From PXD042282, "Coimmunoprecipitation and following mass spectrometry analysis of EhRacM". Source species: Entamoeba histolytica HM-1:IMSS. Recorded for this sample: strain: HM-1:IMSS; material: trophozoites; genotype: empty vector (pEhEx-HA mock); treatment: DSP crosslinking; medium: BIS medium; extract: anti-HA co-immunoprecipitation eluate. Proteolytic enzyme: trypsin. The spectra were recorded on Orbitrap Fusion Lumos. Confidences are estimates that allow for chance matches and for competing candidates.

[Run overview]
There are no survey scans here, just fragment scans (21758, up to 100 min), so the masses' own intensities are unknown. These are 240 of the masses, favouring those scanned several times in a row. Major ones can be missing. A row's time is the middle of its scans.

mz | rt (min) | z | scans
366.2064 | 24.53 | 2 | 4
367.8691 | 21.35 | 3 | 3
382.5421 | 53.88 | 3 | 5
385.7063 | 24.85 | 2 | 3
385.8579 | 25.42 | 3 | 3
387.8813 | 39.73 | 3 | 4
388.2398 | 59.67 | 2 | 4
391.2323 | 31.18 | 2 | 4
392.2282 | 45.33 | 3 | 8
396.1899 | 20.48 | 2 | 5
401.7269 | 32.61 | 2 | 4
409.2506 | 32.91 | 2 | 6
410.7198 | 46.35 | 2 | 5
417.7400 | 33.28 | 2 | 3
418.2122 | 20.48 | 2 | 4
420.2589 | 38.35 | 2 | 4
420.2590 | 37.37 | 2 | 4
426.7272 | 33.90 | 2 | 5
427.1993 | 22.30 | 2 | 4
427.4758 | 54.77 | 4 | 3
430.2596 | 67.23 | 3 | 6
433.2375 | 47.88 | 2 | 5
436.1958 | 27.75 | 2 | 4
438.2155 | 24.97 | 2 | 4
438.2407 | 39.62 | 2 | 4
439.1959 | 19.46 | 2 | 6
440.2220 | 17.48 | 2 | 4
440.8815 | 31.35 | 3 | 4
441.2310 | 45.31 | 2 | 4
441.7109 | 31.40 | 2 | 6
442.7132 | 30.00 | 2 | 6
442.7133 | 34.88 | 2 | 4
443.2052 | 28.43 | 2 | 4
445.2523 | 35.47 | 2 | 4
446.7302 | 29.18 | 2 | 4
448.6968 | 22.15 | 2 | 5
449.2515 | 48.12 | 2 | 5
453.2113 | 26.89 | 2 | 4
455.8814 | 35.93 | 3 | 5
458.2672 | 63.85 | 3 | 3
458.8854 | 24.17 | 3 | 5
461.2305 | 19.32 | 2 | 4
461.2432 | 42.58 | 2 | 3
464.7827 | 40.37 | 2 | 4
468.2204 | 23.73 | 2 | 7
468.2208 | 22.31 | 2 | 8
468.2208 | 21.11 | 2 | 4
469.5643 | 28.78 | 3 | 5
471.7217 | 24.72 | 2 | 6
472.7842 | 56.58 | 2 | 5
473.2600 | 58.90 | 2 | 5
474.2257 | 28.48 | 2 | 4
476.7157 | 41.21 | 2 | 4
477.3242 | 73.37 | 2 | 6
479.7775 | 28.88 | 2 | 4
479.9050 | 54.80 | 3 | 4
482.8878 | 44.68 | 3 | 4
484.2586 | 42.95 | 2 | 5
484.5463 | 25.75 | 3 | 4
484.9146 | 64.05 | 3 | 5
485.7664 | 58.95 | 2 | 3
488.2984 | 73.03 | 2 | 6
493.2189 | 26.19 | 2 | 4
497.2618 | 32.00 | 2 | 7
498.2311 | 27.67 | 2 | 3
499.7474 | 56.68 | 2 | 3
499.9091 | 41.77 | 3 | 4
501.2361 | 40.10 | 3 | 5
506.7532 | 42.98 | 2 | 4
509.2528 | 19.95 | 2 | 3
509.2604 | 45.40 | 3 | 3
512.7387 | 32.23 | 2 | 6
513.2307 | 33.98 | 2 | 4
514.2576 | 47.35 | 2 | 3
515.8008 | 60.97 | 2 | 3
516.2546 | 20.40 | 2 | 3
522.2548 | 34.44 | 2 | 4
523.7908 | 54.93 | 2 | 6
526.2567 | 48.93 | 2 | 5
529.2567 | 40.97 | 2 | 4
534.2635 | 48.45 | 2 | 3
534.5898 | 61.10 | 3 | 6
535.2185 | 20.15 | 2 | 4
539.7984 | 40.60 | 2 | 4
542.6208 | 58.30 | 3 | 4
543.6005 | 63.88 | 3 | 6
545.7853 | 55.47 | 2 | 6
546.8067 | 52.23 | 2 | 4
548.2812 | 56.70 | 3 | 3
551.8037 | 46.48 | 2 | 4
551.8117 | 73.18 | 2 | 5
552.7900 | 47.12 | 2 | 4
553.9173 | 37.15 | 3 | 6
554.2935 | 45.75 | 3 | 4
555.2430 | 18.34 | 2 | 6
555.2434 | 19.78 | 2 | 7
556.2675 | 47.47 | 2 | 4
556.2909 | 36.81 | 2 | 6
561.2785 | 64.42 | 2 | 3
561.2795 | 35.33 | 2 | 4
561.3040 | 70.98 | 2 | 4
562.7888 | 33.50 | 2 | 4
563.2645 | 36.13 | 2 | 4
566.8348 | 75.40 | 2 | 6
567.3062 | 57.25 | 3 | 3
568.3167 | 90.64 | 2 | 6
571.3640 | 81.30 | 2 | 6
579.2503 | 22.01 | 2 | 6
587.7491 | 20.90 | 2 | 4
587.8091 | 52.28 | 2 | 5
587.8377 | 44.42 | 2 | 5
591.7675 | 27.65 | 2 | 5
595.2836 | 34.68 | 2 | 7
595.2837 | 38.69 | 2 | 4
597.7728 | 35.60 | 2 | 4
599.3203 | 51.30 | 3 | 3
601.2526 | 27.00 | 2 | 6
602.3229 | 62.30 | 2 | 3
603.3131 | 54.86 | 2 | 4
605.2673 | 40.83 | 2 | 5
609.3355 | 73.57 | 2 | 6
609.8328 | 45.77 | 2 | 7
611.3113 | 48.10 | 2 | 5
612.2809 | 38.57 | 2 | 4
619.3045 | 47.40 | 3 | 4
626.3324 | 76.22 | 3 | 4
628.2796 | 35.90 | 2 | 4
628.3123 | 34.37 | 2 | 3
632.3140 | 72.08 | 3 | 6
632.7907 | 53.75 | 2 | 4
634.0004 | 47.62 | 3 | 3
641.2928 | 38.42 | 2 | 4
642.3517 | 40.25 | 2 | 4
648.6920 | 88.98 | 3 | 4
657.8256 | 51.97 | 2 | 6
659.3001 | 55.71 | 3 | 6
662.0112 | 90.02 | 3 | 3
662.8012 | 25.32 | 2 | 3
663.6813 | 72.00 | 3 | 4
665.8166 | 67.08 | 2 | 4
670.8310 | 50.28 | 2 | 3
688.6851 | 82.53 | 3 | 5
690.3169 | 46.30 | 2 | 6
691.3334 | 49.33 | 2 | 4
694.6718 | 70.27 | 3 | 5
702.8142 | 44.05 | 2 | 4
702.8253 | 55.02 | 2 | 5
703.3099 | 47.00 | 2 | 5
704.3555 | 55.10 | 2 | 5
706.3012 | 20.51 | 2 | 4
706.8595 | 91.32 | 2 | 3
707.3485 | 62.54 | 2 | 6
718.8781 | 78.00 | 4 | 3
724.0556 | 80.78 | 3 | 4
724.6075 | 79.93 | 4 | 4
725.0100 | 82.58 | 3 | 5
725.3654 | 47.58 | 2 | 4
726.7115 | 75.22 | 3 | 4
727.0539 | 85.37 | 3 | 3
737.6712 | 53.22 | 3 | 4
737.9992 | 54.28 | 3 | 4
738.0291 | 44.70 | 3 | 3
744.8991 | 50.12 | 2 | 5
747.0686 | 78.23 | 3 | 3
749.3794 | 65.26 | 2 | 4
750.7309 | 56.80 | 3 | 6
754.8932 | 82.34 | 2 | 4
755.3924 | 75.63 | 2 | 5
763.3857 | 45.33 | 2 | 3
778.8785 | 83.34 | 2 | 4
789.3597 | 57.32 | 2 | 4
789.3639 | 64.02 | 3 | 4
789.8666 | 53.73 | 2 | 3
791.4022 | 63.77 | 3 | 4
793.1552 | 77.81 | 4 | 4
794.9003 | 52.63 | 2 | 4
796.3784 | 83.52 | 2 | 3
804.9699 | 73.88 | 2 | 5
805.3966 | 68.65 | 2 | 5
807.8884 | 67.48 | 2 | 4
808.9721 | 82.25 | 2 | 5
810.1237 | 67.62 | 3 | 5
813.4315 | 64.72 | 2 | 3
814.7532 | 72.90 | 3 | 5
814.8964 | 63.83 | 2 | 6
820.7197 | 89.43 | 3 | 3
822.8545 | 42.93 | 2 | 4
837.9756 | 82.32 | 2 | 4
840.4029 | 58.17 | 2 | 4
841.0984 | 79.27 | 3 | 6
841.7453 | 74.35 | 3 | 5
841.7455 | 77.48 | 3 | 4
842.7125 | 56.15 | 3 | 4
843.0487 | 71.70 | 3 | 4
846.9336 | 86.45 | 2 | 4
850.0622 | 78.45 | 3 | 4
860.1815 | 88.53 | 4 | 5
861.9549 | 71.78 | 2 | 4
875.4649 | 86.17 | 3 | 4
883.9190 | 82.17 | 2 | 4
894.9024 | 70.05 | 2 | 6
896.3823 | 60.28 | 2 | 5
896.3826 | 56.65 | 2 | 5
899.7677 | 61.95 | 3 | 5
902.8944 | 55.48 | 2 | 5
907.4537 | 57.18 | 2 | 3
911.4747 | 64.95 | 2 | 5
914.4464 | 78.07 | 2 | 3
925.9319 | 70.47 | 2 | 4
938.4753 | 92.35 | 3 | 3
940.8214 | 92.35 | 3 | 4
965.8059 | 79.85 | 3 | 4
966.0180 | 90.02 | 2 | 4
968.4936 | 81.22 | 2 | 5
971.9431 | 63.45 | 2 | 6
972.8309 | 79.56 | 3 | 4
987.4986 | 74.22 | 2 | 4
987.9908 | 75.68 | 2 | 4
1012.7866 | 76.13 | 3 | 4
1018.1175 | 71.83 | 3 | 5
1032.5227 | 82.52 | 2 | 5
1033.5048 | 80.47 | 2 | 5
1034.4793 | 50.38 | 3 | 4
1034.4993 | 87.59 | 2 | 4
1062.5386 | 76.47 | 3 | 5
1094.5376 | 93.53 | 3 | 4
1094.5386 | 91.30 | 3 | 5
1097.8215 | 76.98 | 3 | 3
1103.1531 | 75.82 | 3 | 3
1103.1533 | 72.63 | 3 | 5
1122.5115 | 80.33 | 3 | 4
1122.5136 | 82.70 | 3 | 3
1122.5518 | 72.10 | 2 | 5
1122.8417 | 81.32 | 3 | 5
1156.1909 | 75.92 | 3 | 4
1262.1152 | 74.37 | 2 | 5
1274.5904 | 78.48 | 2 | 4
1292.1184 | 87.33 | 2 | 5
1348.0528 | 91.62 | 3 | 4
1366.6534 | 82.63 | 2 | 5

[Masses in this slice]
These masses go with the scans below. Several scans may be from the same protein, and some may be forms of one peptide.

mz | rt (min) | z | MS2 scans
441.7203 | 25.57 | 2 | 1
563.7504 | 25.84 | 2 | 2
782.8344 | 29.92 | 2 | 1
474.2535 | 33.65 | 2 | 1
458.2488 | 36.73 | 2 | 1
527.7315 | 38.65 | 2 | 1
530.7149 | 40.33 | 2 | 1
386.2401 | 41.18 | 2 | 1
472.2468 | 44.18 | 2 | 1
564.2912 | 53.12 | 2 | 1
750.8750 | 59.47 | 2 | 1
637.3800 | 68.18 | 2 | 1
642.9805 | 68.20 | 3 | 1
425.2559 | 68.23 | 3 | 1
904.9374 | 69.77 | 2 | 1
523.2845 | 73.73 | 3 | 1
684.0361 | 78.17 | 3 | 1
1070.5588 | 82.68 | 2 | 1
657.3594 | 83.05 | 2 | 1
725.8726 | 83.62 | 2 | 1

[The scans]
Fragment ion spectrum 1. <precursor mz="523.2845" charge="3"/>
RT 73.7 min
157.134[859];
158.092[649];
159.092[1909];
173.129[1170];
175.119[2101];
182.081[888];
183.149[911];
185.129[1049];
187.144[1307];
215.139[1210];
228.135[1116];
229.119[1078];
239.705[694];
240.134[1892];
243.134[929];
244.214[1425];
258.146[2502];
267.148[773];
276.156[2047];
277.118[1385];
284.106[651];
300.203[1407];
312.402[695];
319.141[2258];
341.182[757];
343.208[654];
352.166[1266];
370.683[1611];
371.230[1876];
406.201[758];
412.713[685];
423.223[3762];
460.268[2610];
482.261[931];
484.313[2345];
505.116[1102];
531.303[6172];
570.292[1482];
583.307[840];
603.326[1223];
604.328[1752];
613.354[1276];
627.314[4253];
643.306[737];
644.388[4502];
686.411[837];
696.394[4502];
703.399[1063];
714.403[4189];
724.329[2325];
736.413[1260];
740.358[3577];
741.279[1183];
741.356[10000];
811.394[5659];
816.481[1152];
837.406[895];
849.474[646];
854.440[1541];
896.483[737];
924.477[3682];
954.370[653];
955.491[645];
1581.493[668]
Peptide candidates:
  KELIETLNGFFEK - 99%
Marked peaks:
  276.156 y2
  423.223 y3
  570.292 y4
  627.314 y5
  741.356 y6
  854.440 y7
  955.491 y8
  258.146 b2
  371.230 b3
  484.313 b4
  613.354 b5
  714.403 b6
  406.201 y3-NH3
  724.329 y6-NH3
  837.406 y7-NH3
  240.134 b2-H2O
  696.394 b6-H2O
  686.411 a6
  319.141 NGF internal
  352.166 GFF internal

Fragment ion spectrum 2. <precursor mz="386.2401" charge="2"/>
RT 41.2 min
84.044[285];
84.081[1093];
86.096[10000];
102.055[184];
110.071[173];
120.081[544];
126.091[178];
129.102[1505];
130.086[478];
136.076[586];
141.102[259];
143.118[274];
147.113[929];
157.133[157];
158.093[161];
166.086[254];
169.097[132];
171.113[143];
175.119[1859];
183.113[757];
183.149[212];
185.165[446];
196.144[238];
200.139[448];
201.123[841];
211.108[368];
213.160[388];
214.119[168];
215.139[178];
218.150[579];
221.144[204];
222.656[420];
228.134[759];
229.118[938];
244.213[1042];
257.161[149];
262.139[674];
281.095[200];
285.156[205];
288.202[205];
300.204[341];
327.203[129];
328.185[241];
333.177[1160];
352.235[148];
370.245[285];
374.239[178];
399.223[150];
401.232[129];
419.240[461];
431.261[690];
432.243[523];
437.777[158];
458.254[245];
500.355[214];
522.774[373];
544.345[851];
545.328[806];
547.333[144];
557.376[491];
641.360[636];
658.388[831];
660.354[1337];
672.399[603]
Peptide candidates:
  LNLGGVAK - 95%
Marked peaks:
  147.113 y1
  218.150 y2
  374.239 y4
  431.261 y5
  544.345 y6
  658.388 y7
  228.134 b2
  129.102 y1-H2O
  130.086 y1-NH3
  201.123 y2-NH3
  641.360 y7-NH3
  211.108 b2-NH3
  200.139 a2
  143.118 LG-CO internal
  171.113 LG internal
  214.119 GGV internal
  285.156 NLG internal
  327.203 LGGV internal
  84.081 immonium K-NH3
  86.096 immonium L/I

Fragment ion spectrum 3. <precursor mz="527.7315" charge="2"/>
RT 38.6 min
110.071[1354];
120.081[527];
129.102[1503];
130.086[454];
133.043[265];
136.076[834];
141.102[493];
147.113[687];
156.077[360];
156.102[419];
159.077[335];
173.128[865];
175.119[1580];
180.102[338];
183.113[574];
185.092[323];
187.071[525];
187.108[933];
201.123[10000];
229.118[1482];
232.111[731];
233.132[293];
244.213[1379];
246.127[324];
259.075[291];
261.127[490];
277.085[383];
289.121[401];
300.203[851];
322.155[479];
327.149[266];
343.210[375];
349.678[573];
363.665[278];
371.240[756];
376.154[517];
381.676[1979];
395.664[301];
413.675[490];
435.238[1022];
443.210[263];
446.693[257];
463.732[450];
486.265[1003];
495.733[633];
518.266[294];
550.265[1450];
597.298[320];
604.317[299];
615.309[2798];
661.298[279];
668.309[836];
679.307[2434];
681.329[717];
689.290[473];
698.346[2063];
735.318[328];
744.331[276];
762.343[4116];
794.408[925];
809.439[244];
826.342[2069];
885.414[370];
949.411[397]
Peptide candidates:
  DIM[Oxidation]EDIM[Oxidation]R - 99%
Marked peaks:
  175.119 y1
  322.155 y2
  435.238 y3
  550.265 y4
  679.307 y5
  826.342 y6
  413.675 y6++
  229.118 b2
  376.154 b3
  371.240 y3-CH4SO
  486.265 y4-CH4SO
  615.309 y5-CH4SO
  661.298 y5-H2O
  762.343 y6-CH4SO
  381.676 y6-CH4SO++
  201.123 a2
  495.733 prec-CH4SO++

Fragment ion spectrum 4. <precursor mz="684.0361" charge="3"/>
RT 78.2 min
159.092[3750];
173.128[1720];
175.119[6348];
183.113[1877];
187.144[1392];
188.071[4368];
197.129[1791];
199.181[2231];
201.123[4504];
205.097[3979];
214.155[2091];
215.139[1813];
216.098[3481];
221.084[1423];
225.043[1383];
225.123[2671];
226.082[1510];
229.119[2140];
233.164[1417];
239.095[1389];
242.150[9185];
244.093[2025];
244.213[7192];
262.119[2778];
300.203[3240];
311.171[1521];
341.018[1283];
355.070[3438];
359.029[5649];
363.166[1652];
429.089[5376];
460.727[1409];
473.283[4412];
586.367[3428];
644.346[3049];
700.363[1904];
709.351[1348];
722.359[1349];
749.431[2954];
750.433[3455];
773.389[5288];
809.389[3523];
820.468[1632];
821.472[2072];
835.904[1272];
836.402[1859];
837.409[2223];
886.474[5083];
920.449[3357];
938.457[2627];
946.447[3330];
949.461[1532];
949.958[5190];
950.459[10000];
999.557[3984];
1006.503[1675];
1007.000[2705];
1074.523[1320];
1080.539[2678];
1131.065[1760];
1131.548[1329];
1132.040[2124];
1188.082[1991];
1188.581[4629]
Peptide candidates:
  SLEHELQTILIENQNLR - 99%
Marked peaks:
  175.119 y1
  644.346 y5
  773.389 y6
  886.474 y7
  999.557 y8
  201.123 b2
  709.351 b6
  837.409 b7
  938.457 b8
  183.113 b2-H2O
  920.449 b8-H2O
  460.727 b8-H2O++
  173.128 a2

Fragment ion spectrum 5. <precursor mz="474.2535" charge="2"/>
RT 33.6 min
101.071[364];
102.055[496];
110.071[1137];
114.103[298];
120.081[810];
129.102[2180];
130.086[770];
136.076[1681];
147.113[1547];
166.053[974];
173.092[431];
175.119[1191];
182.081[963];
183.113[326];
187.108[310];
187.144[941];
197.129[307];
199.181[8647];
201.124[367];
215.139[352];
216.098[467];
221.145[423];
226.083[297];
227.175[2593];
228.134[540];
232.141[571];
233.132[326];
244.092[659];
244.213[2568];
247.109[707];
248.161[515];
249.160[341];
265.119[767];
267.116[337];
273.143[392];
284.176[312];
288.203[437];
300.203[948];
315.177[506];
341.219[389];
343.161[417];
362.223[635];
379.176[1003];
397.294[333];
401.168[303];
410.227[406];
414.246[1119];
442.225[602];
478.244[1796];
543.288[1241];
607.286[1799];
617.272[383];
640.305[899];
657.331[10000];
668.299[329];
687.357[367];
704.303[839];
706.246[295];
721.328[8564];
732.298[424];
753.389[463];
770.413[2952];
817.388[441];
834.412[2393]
Peptide candidates:
  ILNEVM[Oxidation]GR - 99%
Marked peaks:
  175.119 y1
  232.141 y2
  379.176 y3
  478.244 y4
  607.286 y5
  721.328 y6
  834.412 y7
  227.175 b2
  341.219 b3
  315.177 y3-CH4SO
  414.246 y4-CH4SO
  543.288 y5-CH4SO
  657.331 y6-CH4SO
  704.303 y6-NH3
  770.413 y7-CH4SO
  817.388 y7-NH3
  199.181 a2
  343.161 NEV internal
  102.055 immonium E

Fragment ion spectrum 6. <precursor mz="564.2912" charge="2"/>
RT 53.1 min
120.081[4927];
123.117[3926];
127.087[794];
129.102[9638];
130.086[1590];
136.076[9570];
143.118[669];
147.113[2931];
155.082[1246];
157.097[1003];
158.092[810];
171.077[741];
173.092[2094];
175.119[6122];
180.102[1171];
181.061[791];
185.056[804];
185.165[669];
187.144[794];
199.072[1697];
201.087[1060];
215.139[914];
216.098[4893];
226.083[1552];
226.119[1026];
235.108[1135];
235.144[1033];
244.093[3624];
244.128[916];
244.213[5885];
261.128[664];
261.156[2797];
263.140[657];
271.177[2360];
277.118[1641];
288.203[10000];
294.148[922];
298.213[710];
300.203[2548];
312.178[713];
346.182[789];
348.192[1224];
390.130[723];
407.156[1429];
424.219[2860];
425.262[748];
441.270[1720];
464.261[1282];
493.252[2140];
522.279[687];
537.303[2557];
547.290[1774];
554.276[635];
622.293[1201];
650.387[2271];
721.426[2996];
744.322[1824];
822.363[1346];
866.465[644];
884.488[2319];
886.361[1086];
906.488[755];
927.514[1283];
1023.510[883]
Peptide candidates:
  NEYALLYNK - 99%
Marked peaks:
  147.113 y1
  261.156 y2
  424.219 y3
  537.303 y4
  650.387 y5
  721.426 y6
  884.488 y7
  244.093 b2
  407.156 b3
  129.102 y1-H2O
  130.086 y1-NH3
  244.128 y2-NH3
  226.083 b2-H2O
  390.130 b3-NH3
  216.098 a2
  298.213 ALL internal
  348.192 YAL internal
  136.076 immonium Y

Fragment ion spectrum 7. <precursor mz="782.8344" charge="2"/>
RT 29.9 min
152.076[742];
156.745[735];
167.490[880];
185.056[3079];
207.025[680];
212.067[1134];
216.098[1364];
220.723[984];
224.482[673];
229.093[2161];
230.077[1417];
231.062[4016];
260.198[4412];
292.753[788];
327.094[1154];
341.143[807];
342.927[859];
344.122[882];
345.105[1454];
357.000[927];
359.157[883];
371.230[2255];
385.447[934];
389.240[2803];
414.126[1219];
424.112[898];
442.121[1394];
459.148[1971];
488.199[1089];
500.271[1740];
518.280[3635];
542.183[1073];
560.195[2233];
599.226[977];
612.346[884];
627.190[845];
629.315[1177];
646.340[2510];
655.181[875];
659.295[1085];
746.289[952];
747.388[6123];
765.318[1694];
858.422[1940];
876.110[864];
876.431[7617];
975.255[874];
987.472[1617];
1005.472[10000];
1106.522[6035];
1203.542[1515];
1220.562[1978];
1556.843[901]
Peptide candidates:
  DDNNTEETQEEIK - 99%
Marked peaks:
  260.198 y2
  389.240 y3
  518.280 y4
  646.340 y5
  747.388 y6
  876.431 y7
  1005.472 y8
  1106.522 y9
  1220.562 y10
  231.062 b2
  345.105 b3
  459.148 b4
  560.195 b5
  371.230 y3-H2O
  500.271 y4-H2O
  629.315 y5-NH3
  858.422 y7-H2O
  987.472 y8-H2O
  1203.542 y10-NH3
  659.295 y11-NH3++
  327.094 b3-H2O
  442.121 b4-NH3
  542.183 b5-H2O
  216.098 NT internal
  229.093 NN internal
  230.077 DN internal
  344.122 DNN internal
  359.157 ETQ internal
  488.199 EETQ internal

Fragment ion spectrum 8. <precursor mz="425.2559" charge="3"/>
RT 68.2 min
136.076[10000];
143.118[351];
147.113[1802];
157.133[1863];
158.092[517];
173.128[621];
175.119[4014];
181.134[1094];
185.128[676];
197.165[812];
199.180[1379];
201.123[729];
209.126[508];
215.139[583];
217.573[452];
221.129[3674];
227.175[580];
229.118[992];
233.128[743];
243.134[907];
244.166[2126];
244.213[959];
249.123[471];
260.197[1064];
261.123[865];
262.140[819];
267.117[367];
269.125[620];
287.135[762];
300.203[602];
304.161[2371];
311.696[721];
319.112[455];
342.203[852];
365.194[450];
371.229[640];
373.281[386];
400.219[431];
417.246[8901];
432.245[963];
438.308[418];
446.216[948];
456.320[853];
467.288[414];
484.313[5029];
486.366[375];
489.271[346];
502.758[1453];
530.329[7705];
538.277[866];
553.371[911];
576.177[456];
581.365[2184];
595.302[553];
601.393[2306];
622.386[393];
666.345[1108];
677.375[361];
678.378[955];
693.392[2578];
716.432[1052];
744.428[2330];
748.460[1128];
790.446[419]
Peptide candidates:
  KIELPYLLER - 99%
Marked peaks:
  175.119 y1
  304.161 y2
  417.246 y3
  209.126 y3++
  530.329 y4
  693.392 y5
  790.446 y6
  371.229 b3
  484.313 b4
  581.365 b5
  744.428 b6
  158.092 y1-NH3
  287.135 y2-NH3
  400.219 y3-NH3
  467.288 b4-NH3
  456.320 a4
  553.371 a5
  716.432 a6
  199.180 LL-CO internal
  215.139 IE-CO internal
  227.175 LL internal
  233.128 PY-CO internal
  243.134 IE internal
  261.123 PY internal
  136.076 immonium Y

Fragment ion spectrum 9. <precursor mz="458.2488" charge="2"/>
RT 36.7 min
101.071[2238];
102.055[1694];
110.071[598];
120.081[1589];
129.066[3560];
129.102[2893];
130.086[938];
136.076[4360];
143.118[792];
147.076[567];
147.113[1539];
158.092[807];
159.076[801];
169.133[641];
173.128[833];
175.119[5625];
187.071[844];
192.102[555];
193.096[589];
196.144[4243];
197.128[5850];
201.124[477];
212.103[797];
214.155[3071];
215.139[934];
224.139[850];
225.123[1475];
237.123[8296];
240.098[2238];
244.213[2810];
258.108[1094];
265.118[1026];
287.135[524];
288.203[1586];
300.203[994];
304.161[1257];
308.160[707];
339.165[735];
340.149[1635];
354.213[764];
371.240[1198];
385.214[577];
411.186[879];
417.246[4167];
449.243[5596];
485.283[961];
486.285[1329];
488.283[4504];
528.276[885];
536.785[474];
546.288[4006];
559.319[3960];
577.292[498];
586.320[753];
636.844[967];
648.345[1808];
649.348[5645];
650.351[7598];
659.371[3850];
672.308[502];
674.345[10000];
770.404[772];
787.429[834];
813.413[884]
Peptide candidates:
  QIDAALER - 99%
Marked peaks:
  175.119 y1
  304.161 y2
  417.246 y3
  488.283 y4
  559.319 y5
  674.345 y6
  787.429 y7
  158.092 y1-NH3
  287.135 y2-NH3
  770.404 y7-NH3
  385.214 y7-H2O++
  224.139 b2-H2O
  225.123 b2-NH3
  339.165 b3-H2O
  340.149 b3-NH3
  411.186 b4-NH3
  101.071 a1
  214.155 a2
  449.243 prec-H2O++
  258.108 DAA internal
  102.055 immonium E

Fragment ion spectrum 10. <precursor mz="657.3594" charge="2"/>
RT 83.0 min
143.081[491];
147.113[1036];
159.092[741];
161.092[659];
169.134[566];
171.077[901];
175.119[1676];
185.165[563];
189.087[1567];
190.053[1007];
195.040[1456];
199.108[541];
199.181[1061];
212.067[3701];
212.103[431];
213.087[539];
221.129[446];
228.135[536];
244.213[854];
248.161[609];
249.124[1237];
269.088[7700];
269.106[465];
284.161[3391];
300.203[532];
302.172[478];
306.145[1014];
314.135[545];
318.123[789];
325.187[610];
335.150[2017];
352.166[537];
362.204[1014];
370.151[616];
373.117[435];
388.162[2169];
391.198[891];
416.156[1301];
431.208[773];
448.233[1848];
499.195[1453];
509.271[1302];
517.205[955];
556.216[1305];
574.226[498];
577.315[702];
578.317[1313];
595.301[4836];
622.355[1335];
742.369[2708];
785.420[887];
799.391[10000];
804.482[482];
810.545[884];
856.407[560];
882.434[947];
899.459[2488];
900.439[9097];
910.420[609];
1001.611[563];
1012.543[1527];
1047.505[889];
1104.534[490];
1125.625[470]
Peptide candidates:
  STLLNYLFNTK - 99%
Marked peaks:
  147.113 y1
  248.161 y2
  362.204 y3
  509.271 y4
  622.355 y5
  785.420 y6
  899.459 y7
  1012.543 y8
  1125.625 y9
  189.087 b2
  302.172 b3
  882.434 y7-NH3
  171.077 b2-H2O
  284.161 b3-H2O
  161.092 a2

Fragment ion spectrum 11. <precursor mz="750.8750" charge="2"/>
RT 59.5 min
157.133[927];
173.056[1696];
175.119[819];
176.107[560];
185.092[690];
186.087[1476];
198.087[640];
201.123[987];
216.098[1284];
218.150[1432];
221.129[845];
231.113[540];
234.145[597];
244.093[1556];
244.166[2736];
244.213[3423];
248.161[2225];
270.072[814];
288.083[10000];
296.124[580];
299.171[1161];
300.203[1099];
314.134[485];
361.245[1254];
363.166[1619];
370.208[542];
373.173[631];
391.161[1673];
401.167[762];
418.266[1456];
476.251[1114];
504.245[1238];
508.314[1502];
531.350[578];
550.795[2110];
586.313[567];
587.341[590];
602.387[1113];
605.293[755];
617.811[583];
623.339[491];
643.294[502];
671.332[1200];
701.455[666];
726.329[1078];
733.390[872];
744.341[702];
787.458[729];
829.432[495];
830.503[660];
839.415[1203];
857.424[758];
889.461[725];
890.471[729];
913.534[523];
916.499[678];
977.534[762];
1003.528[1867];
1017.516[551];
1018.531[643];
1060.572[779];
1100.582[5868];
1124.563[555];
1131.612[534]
Peptide candidates:
  DGDLPSESIETLPK - 99%
Marked peaks:
  244.166 y2
  587.341 y5
  787.458 y7
  916.499 y8
  1003.528 y9
  1100.582 y10
  550.795 y10++
  173.056 b2
  288.083 b3
  401.167 b4
  270.072 b3-H2O
  373.173 a4
  296.124 PSE-H2O internal
  314.134 PSE internal
  643.294 PSESIE internal

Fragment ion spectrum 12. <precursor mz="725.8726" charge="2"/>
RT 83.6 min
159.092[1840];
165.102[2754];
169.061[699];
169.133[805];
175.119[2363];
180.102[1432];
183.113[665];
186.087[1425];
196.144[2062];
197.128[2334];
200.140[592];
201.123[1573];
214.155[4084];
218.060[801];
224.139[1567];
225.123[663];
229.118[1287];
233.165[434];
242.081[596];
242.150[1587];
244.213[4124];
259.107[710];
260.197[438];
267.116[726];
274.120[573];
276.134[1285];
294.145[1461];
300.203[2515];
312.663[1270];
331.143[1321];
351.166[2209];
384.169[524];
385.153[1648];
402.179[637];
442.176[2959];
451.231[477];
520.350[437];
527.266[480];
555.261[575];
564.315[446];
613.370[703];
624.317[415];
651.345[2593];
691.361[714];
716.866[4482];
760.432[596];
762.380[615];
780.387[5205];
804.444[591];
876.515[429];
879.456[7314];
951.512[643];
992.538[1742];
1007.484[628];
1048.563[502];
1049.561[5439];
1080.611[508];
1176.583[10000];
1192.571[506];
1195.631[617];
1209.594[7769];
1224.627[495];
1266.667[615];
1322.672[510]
Peptide candidates:
  QLC[Carbamidomethyl]GLVESLFER - 99%
Marked peaks:
  175.119 y1
  451.231 y3
  564.315 y4
  651.345 y5
  780.387 y6
  879.456 y7
  992.538 y8
  1049.561 y9
  1209.594 y10
  1322.672 y11
  242.150 b2
  402.179 b3
  762.380 y6-H2O
  1192.571 y10-NH3
  224.139 b2-H2O
  225.123 b2-NH3
  384.169 b3-H2O
  385.153 b3-NH3
  442.176 b4-NH3
  555.261 b5-NH3
  214.155 a2
  716.866 prec-H2O++
  183.113 SL-H2O internal
  201.123 SL internal
  218.060 C[Carbamidomethyl]G internal
  229.118 VE internal
  274.120 LC[Carbamidomethyl] internal
  331.143 LC[Carbamidomethyl]G internal

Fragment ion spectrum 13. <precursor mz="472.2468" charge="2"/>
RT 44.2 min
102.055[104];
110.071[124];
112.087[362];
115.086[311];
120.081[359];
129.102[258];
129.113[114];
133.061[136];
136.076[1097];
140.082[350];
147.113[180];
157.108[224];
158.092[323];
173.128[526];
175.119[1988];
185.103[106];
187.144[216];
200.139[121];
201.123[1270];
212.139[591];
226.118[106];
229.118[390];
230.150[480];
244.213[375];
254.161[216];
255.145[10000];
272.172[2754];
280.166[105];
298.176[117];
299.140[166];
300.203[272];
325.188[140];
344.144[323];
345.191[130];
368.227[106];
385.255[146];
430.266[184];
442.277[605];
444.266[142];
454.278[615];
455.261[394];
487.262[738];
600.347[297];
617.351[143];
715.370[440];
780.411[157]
Peptide candidates:
  DLDLPSQR - 70%
Marked peaks:
  175.119 y1
  487.262 y4
  600.347 y5
  715.370 y6
  229.118 b2
  344.144 b3
  157.108 y1-H2O
  158.092 y1-NH3
  201.123 a2
  280.166 LPS-H2O internal
  298.176 LPS internal
  112.087 immonium R-NH3
  129.113 immonium R

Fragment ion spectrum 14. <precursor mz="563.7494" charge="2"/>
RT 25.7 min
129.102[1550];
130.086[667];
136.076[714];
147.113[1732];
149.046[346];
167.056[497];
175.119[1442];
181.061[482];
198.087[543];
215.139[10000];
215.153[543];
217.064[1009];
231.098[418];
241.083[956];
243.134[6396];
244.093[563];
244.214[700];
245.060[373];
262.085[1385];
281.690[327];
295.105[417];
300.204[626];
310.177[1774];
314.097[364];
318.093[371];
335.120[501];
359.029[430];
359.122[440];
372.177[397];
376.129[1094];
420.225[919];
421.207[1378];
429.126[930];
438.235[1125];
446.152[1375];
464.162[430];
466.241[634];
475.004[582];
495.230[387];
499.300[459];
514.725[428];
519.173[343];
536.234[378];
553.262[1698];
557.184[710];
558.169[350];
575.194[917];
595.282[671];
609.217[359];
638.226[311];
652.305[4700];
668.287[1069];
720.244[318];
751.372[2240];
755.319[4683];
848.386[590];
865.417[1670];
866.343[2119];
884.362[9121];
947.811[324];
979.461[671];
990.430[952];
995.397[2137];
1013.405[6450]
Peptide candidates:
  IEESDDQYK - 99%
Marked peaks:
  147.113 y1
  310.177 y2
  438.235 y3
  553.262 y4
  668.287 y5
  755.319 y6
  884.362 y7
  1013.405 y8
  243.134 b2
  372.177 b3
  129.102 y1-H2O
  130.086 y1-NH3
  420.225 y3-H2O
  421.207 y3-NH3
  536.234 y4-NH3
  995.397 y8-H2O
  215.139 a2
  244.093 DQ internal
  318.093 SDD internal
  359.122 DDQ internal
  446.152 SDDQ internal
  136.076 immonium Y
Likely co-fragmented peptide: M[Oxidation]NNVGEQYR (2+, m/z 563.75): y1 175.119, b2 262.085, b3 376.129, y3 466.241, y4 595.282, y5 652.305, y6 751.372, y7 865.417, y8 979.461

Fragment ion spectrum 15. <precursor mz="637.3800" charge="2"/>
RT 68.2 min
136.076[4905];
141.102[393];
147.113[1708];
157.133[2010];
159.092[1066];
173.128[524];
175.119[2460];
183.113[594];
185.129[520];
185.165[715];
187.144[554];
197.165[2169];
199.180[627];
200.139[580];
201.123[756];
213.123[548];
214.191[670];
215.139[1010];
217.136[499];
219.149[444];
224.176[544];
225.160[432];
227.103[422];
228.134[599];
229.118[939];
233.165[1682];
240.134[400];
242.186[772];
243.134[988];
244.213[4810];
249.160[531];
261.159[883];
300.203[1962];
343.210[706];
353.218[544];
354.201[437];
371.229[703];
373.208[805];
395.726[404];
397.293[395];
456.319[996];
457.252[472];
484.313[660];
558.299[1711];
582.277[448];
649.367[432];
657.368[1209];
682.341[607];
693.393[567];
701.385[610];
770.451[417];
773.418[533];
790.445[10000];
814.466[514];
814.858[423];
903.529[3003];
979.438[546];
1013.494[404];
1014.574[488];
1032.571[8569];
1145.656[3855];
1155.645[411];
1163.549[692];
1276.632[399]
The same neutral mass as scan 8, in a different charge state and at about the same time. Shared peaks include that scan's b3, b4, y1, y5 and y6.
Peptide candidates:
  KIELPYLLER - 99%
Marked peaks:
  175.119 y1
  693.393 y5
  790.445 y6
  395.726 y6++
  903.529 y7
  1032.571 y8
  1145.656 y9
  242.186 b2
  371.229 b3
  484.313 b4
  773.418 y6-NH3
  224.176 b2-H2O
  225.160 b2-NH3
  353.218 b3-H2O
  354.201 b3-NH3
  214.191 a2
  456.319 a4
  215.139 IE-CO internal
  243.134 IE internal
  136.076 immonium Y

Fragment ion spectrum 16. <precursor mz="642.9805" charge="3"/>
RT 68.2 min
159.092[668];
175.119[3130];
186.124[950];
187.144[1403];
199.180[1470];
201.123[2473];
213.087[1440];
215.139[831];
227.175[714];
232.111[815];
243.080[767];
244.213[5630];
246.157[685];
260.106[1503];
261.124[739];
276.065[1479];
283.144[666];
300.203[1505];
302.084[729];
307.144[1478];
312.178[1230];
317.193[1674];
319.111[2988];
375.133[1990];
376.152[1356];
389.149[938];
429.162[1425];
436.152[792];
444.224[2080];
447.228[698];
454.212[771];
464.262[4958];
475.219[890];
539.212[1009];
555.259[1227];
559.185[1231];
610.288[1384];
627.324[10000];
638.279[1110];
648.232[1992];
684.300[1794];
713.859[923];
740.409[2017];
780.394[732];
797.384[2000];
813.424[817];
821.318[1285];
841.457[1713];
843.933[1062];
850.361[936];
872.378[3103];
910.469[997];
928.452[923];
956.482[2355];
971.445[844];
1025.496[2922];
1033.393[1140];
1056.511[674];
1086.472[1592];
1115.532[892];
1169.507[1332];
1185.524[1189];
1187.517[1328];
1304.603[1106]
Peptide candidates:
  KWEPTDDVDTLYFAAR - 99%
Marked peaks:
  175.119 y1
  246.157 y2
  317.193 y3
  464.262 y4
  627.324 y5
  740.409 y6
  841.457 y7
  956.482 y8
  444.224 b3
  872.378 b7
  971.445 b8
  1086.472 b9
  1187.517 b10
  1169.507 b10-H2O
  429.162 PTDD internal
  159.092 immonium W

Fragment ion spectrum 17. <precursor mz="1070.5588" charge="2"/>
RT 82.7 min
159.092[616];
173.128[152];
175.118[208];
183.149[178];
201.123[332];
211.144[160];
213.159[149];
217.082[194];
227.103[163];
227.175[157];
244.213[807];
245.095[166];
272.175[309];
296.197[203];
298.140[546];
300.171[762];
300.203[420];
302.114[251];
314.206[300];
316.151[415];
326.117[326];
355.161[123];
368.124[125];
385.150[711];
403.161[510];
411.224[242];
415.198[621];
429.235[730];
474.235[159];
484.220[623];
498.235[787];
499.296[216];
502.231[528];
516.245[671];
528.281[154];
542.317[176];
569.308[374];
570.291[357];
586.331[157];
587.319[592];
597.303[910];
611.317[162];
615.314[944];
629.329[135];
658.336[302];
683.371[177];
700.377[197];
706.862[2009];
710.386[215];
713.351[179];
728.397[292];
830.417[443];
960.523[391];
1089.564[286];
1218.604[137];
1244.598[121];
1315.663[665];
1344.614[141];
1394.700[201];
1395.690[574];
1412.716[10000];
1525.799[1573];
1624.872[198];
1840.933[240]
Peptide candidates:
  IWDTVIPPEEFINSPINR - 99%
Marked peaks:
  175.118 y1
  499.296 y4
  586.331 y5
  700.377 y6
  960.523 y8
  1089.564 y9
  1218.604 y10
  1315.663 y11
  658.336 y11++
  1412.716 y12
  706.862 y12++
  1525.799 y13
  1624.872 y14
  1840.933 y16
  300.171 b2
  415.198 b3
  516.245 b4
  615.314 b5
  728.397 b6
  569.308 y5-NH3
  1394.700 y12-H2O
  1395.690 y12-NH3
  498.235 b4-H2O
  597.303 b5-H2O
  710.386 b6-H2O
  272.175 a2
  587.319 a5
  173.128 TV-CO internal
  183.149 IP-CO internal
  201.123 TV internal
  211.144 IP internal
  213.159 VI internal
  217.082 DT internal
  227.103 PE internal
  296.197 TVI-H2O internal
  298.140 DTV-H2O internal
  302.114 WD internal
  314.206 TVI internal
  316.151 DTV internal
  385.150 WDT-H2O internal
  403.161 WDT internal
  429.235 DTVI internal
  502.231 WDTV internal
  713.351 PPEEFI internal
  159.092 immonium W

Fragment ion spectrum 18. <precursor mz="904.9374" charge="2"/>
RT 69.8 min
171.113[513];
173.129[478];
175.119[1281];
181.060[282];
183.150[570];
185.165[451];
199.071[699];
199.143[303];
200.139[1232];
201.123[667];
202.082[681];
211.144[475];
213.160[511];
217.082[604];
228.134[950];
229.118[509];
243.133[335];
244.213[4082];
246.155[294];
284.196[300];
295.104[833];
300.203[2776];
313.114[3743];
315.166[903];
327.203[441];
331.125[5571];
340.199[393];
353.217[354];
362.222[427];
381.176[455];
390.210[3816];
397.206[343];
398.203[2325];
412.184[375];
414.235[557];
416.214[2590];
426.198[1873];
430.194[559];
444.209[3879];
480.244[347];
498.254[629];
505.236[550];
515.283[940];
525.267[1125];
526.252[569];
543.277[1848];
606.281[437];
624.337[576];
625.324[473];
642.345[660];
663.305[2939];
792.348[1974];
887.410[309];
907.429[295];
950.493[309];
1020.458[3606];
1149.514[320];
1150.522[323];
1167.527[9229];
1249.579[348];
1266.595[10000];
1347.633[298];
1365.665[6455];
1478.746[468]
Peptide candidates:
  ESNIVVFDLEGTDGSAR - 99%
Marked peaks:
  175.119 y1
  246.155 y2
  390.210 y4
  505.236 y5
  606.281 y6
  663.305 y7
  792.348 y8
  1020.458 y10
  1167.527 y11
  1266.595 y12
  1365.665 y13
  1478.746 y14
  217.082 b2
  331.125 b3
  444.209 b4
  543.277 b5
  642.345 b6
  1149.514 y11-H2O
  1249.579 y12-NH3
  199.071 b2-H2O
  313.114 b3-H2O
  426.198 b4-H2O
  525.267 b5-H2O
  526.252 b5-NH3
  624.337 b6-H2O
  625.324 b6-NH3
  887.410 b8-NH3
  416.214 a4
  515.283 a5
  185.165 IV-CO internal
  199.143 VV internal
  200.139 NI-CO internal
  201.123 DL-CO internal
  202.082 SN internal
  213.160 IV internal
  228.134 NI internal
  229.118 DL internal
  243.133 LE internal
  315.166 SNI internal
  327.203 NIV internal
  414.235 SNIV internal
  1150.522 y11-H2O isotope

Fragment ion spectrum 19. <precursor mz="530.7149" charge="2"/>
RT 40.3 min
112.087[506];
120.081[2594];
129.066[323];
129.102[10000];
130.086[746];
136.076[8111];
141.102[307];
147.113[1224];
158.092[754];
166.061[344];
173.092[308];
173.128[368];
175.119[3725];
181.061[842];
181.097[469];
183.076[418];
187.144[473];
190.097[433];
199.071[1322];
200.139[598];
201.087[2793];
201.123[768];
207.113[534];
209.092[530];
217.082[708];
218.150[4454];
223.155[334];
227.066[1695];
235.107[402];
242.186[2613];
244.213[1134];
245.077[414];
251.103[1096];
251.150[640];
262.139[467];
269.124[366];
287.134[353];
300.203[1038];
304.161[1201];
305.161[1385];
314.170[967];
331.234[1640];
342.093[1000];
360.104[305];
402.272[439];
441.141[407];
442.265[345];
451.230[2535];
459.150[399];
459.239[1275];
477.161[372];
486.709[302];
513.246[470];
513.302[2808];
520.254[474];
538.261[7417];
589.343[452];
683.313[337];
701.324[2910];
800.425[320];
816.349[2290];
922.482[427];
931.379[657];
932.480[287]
Peptide candidates:
  EDDYSFER - 99%
Marked peaks:
  175.119 y1
  304.161 y2
  451.230 y3
  538.261 y4
  701.324 y5
  816.349 y6
  931.379 y7
  245.077 b2
  360.104 b3
  158.092 y1-NH3
  287.134 y2-NH3
  520.254 y4-H2O
  683.313 y5-H2O
  227.066 b2-H2O
  342.093 b3-H2O
  217.082 a2
  207.113 SF-CO internal
  235.107 SF internal
  251.103 YS internal
  112.087 immonium R-NH3
  120.081 immonium F
  136.076 immonium Y

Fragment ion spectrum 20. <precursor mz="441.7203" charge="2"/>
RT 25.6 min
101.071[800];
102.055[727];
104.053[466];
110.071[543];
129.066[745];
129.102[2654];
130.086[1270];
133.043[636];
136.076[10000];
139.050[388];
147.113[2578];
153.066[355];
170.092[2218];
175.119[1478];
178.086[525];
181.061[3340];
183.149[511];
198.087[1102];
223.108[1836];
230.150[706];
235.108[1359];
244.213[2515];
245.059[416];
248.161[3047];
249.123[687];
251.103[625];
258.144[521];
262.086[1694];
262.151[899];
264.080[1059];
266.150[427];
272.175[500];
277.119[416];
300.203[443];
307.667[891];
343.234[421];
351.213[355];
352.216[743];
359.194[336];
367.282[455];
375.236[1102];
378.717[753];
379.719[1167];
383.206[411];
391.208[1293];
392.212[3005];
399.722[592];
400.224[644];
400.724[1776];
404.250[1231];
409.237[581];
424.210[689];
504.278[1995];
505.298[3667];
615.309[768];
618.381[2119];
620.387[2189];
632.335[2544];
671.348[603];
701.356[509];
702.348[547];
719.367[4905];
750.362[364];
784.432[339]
Peptide candidates:
  YSQELSR - 99%
Marked peaks:
  175.119 y1
  262.151 y2
  375.236 y3
  504.278 y4
  632.335 y5
  719.367 y6
  251.103 b2
  615.309 y5-NH3
  307.667 y5-H2O++
  701.356 y6-H2O
  702.348 y6-NH3
  223.108 a2
  101.071 immonium Q
  102.055 immonium E
  136.076 immonium Y

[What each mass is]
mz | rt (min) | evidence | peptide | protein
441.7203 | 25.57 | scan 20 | YSQELSR | EHI_054180
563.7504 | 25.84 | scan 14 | IEESDDQYK | EHI_054180
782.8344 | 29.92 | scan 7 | DDNNTEETQEEIK | EHI_054180
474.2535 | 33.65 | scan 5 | ILNEVM[Oxidation]GR | EHI_054180
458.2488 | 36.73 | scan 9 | QIDAALER | EHI_054180
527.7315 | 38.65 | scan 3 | DIM[Oxidation]EDIM[Oxidation]R | EHI_054180
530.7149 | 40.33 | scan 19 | EDDYSFER | EHI_054180
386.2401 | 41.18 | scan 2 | LNLGGVAK | EHI_054180
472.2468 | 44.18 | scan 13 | DLDLPSQR (uncertain) | EHI_054180, if the peptide is right
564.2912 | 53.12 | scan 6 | NEYALLYNK | EHI_054180
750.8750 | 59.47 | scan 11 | DGDLPSESIETLPK | EHI_054180
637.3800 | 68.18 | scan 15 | KIELPYLLER | EHI_054180
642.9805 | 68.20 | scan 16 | KWEPTDDVDTLYFAAR | EHI_054180
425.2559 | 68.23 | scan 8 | KIELPYLLER | EHI_054180
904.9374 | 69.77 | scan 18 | ESNIVVFDLEGTDGSAR | EHI_054180
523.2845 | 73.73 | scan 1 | KELIETLNGFFEK | EHI_054180
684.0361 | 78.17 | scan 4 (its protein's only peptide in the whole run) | SLEHELQTILIENQNLR | Uncharacterized protein (C4LTB3) (rests on one peptide)
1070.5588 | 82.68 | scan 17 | IWDTVIPPEEFINSPINR | EHI_054180
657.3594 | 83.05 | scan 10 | STLLNYLFNTK | EHI_054180
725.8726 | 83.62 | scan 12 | QLC[Carbamidomethyl]GLVESLFER | EHI_054180

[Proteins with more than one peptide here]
- Scans 1, 2, 3, 5, 6, 7, 8, 9, 10, 11, 12, 14, 15, 16, 17, 18, 19 and 20: 17 peptides of Protein SEY1 homolog 2 (EHI_054180, C4M6U3). These scans cover residues 100-110, 113-120, 135-159, 232-257, 378-385, 408-419, 441-449, 460-466, 601-610, 626-641, 656-664, 671-684, 699-711, 771-778 and 813-825 of its 825 residues. Scan 13 may belong here too.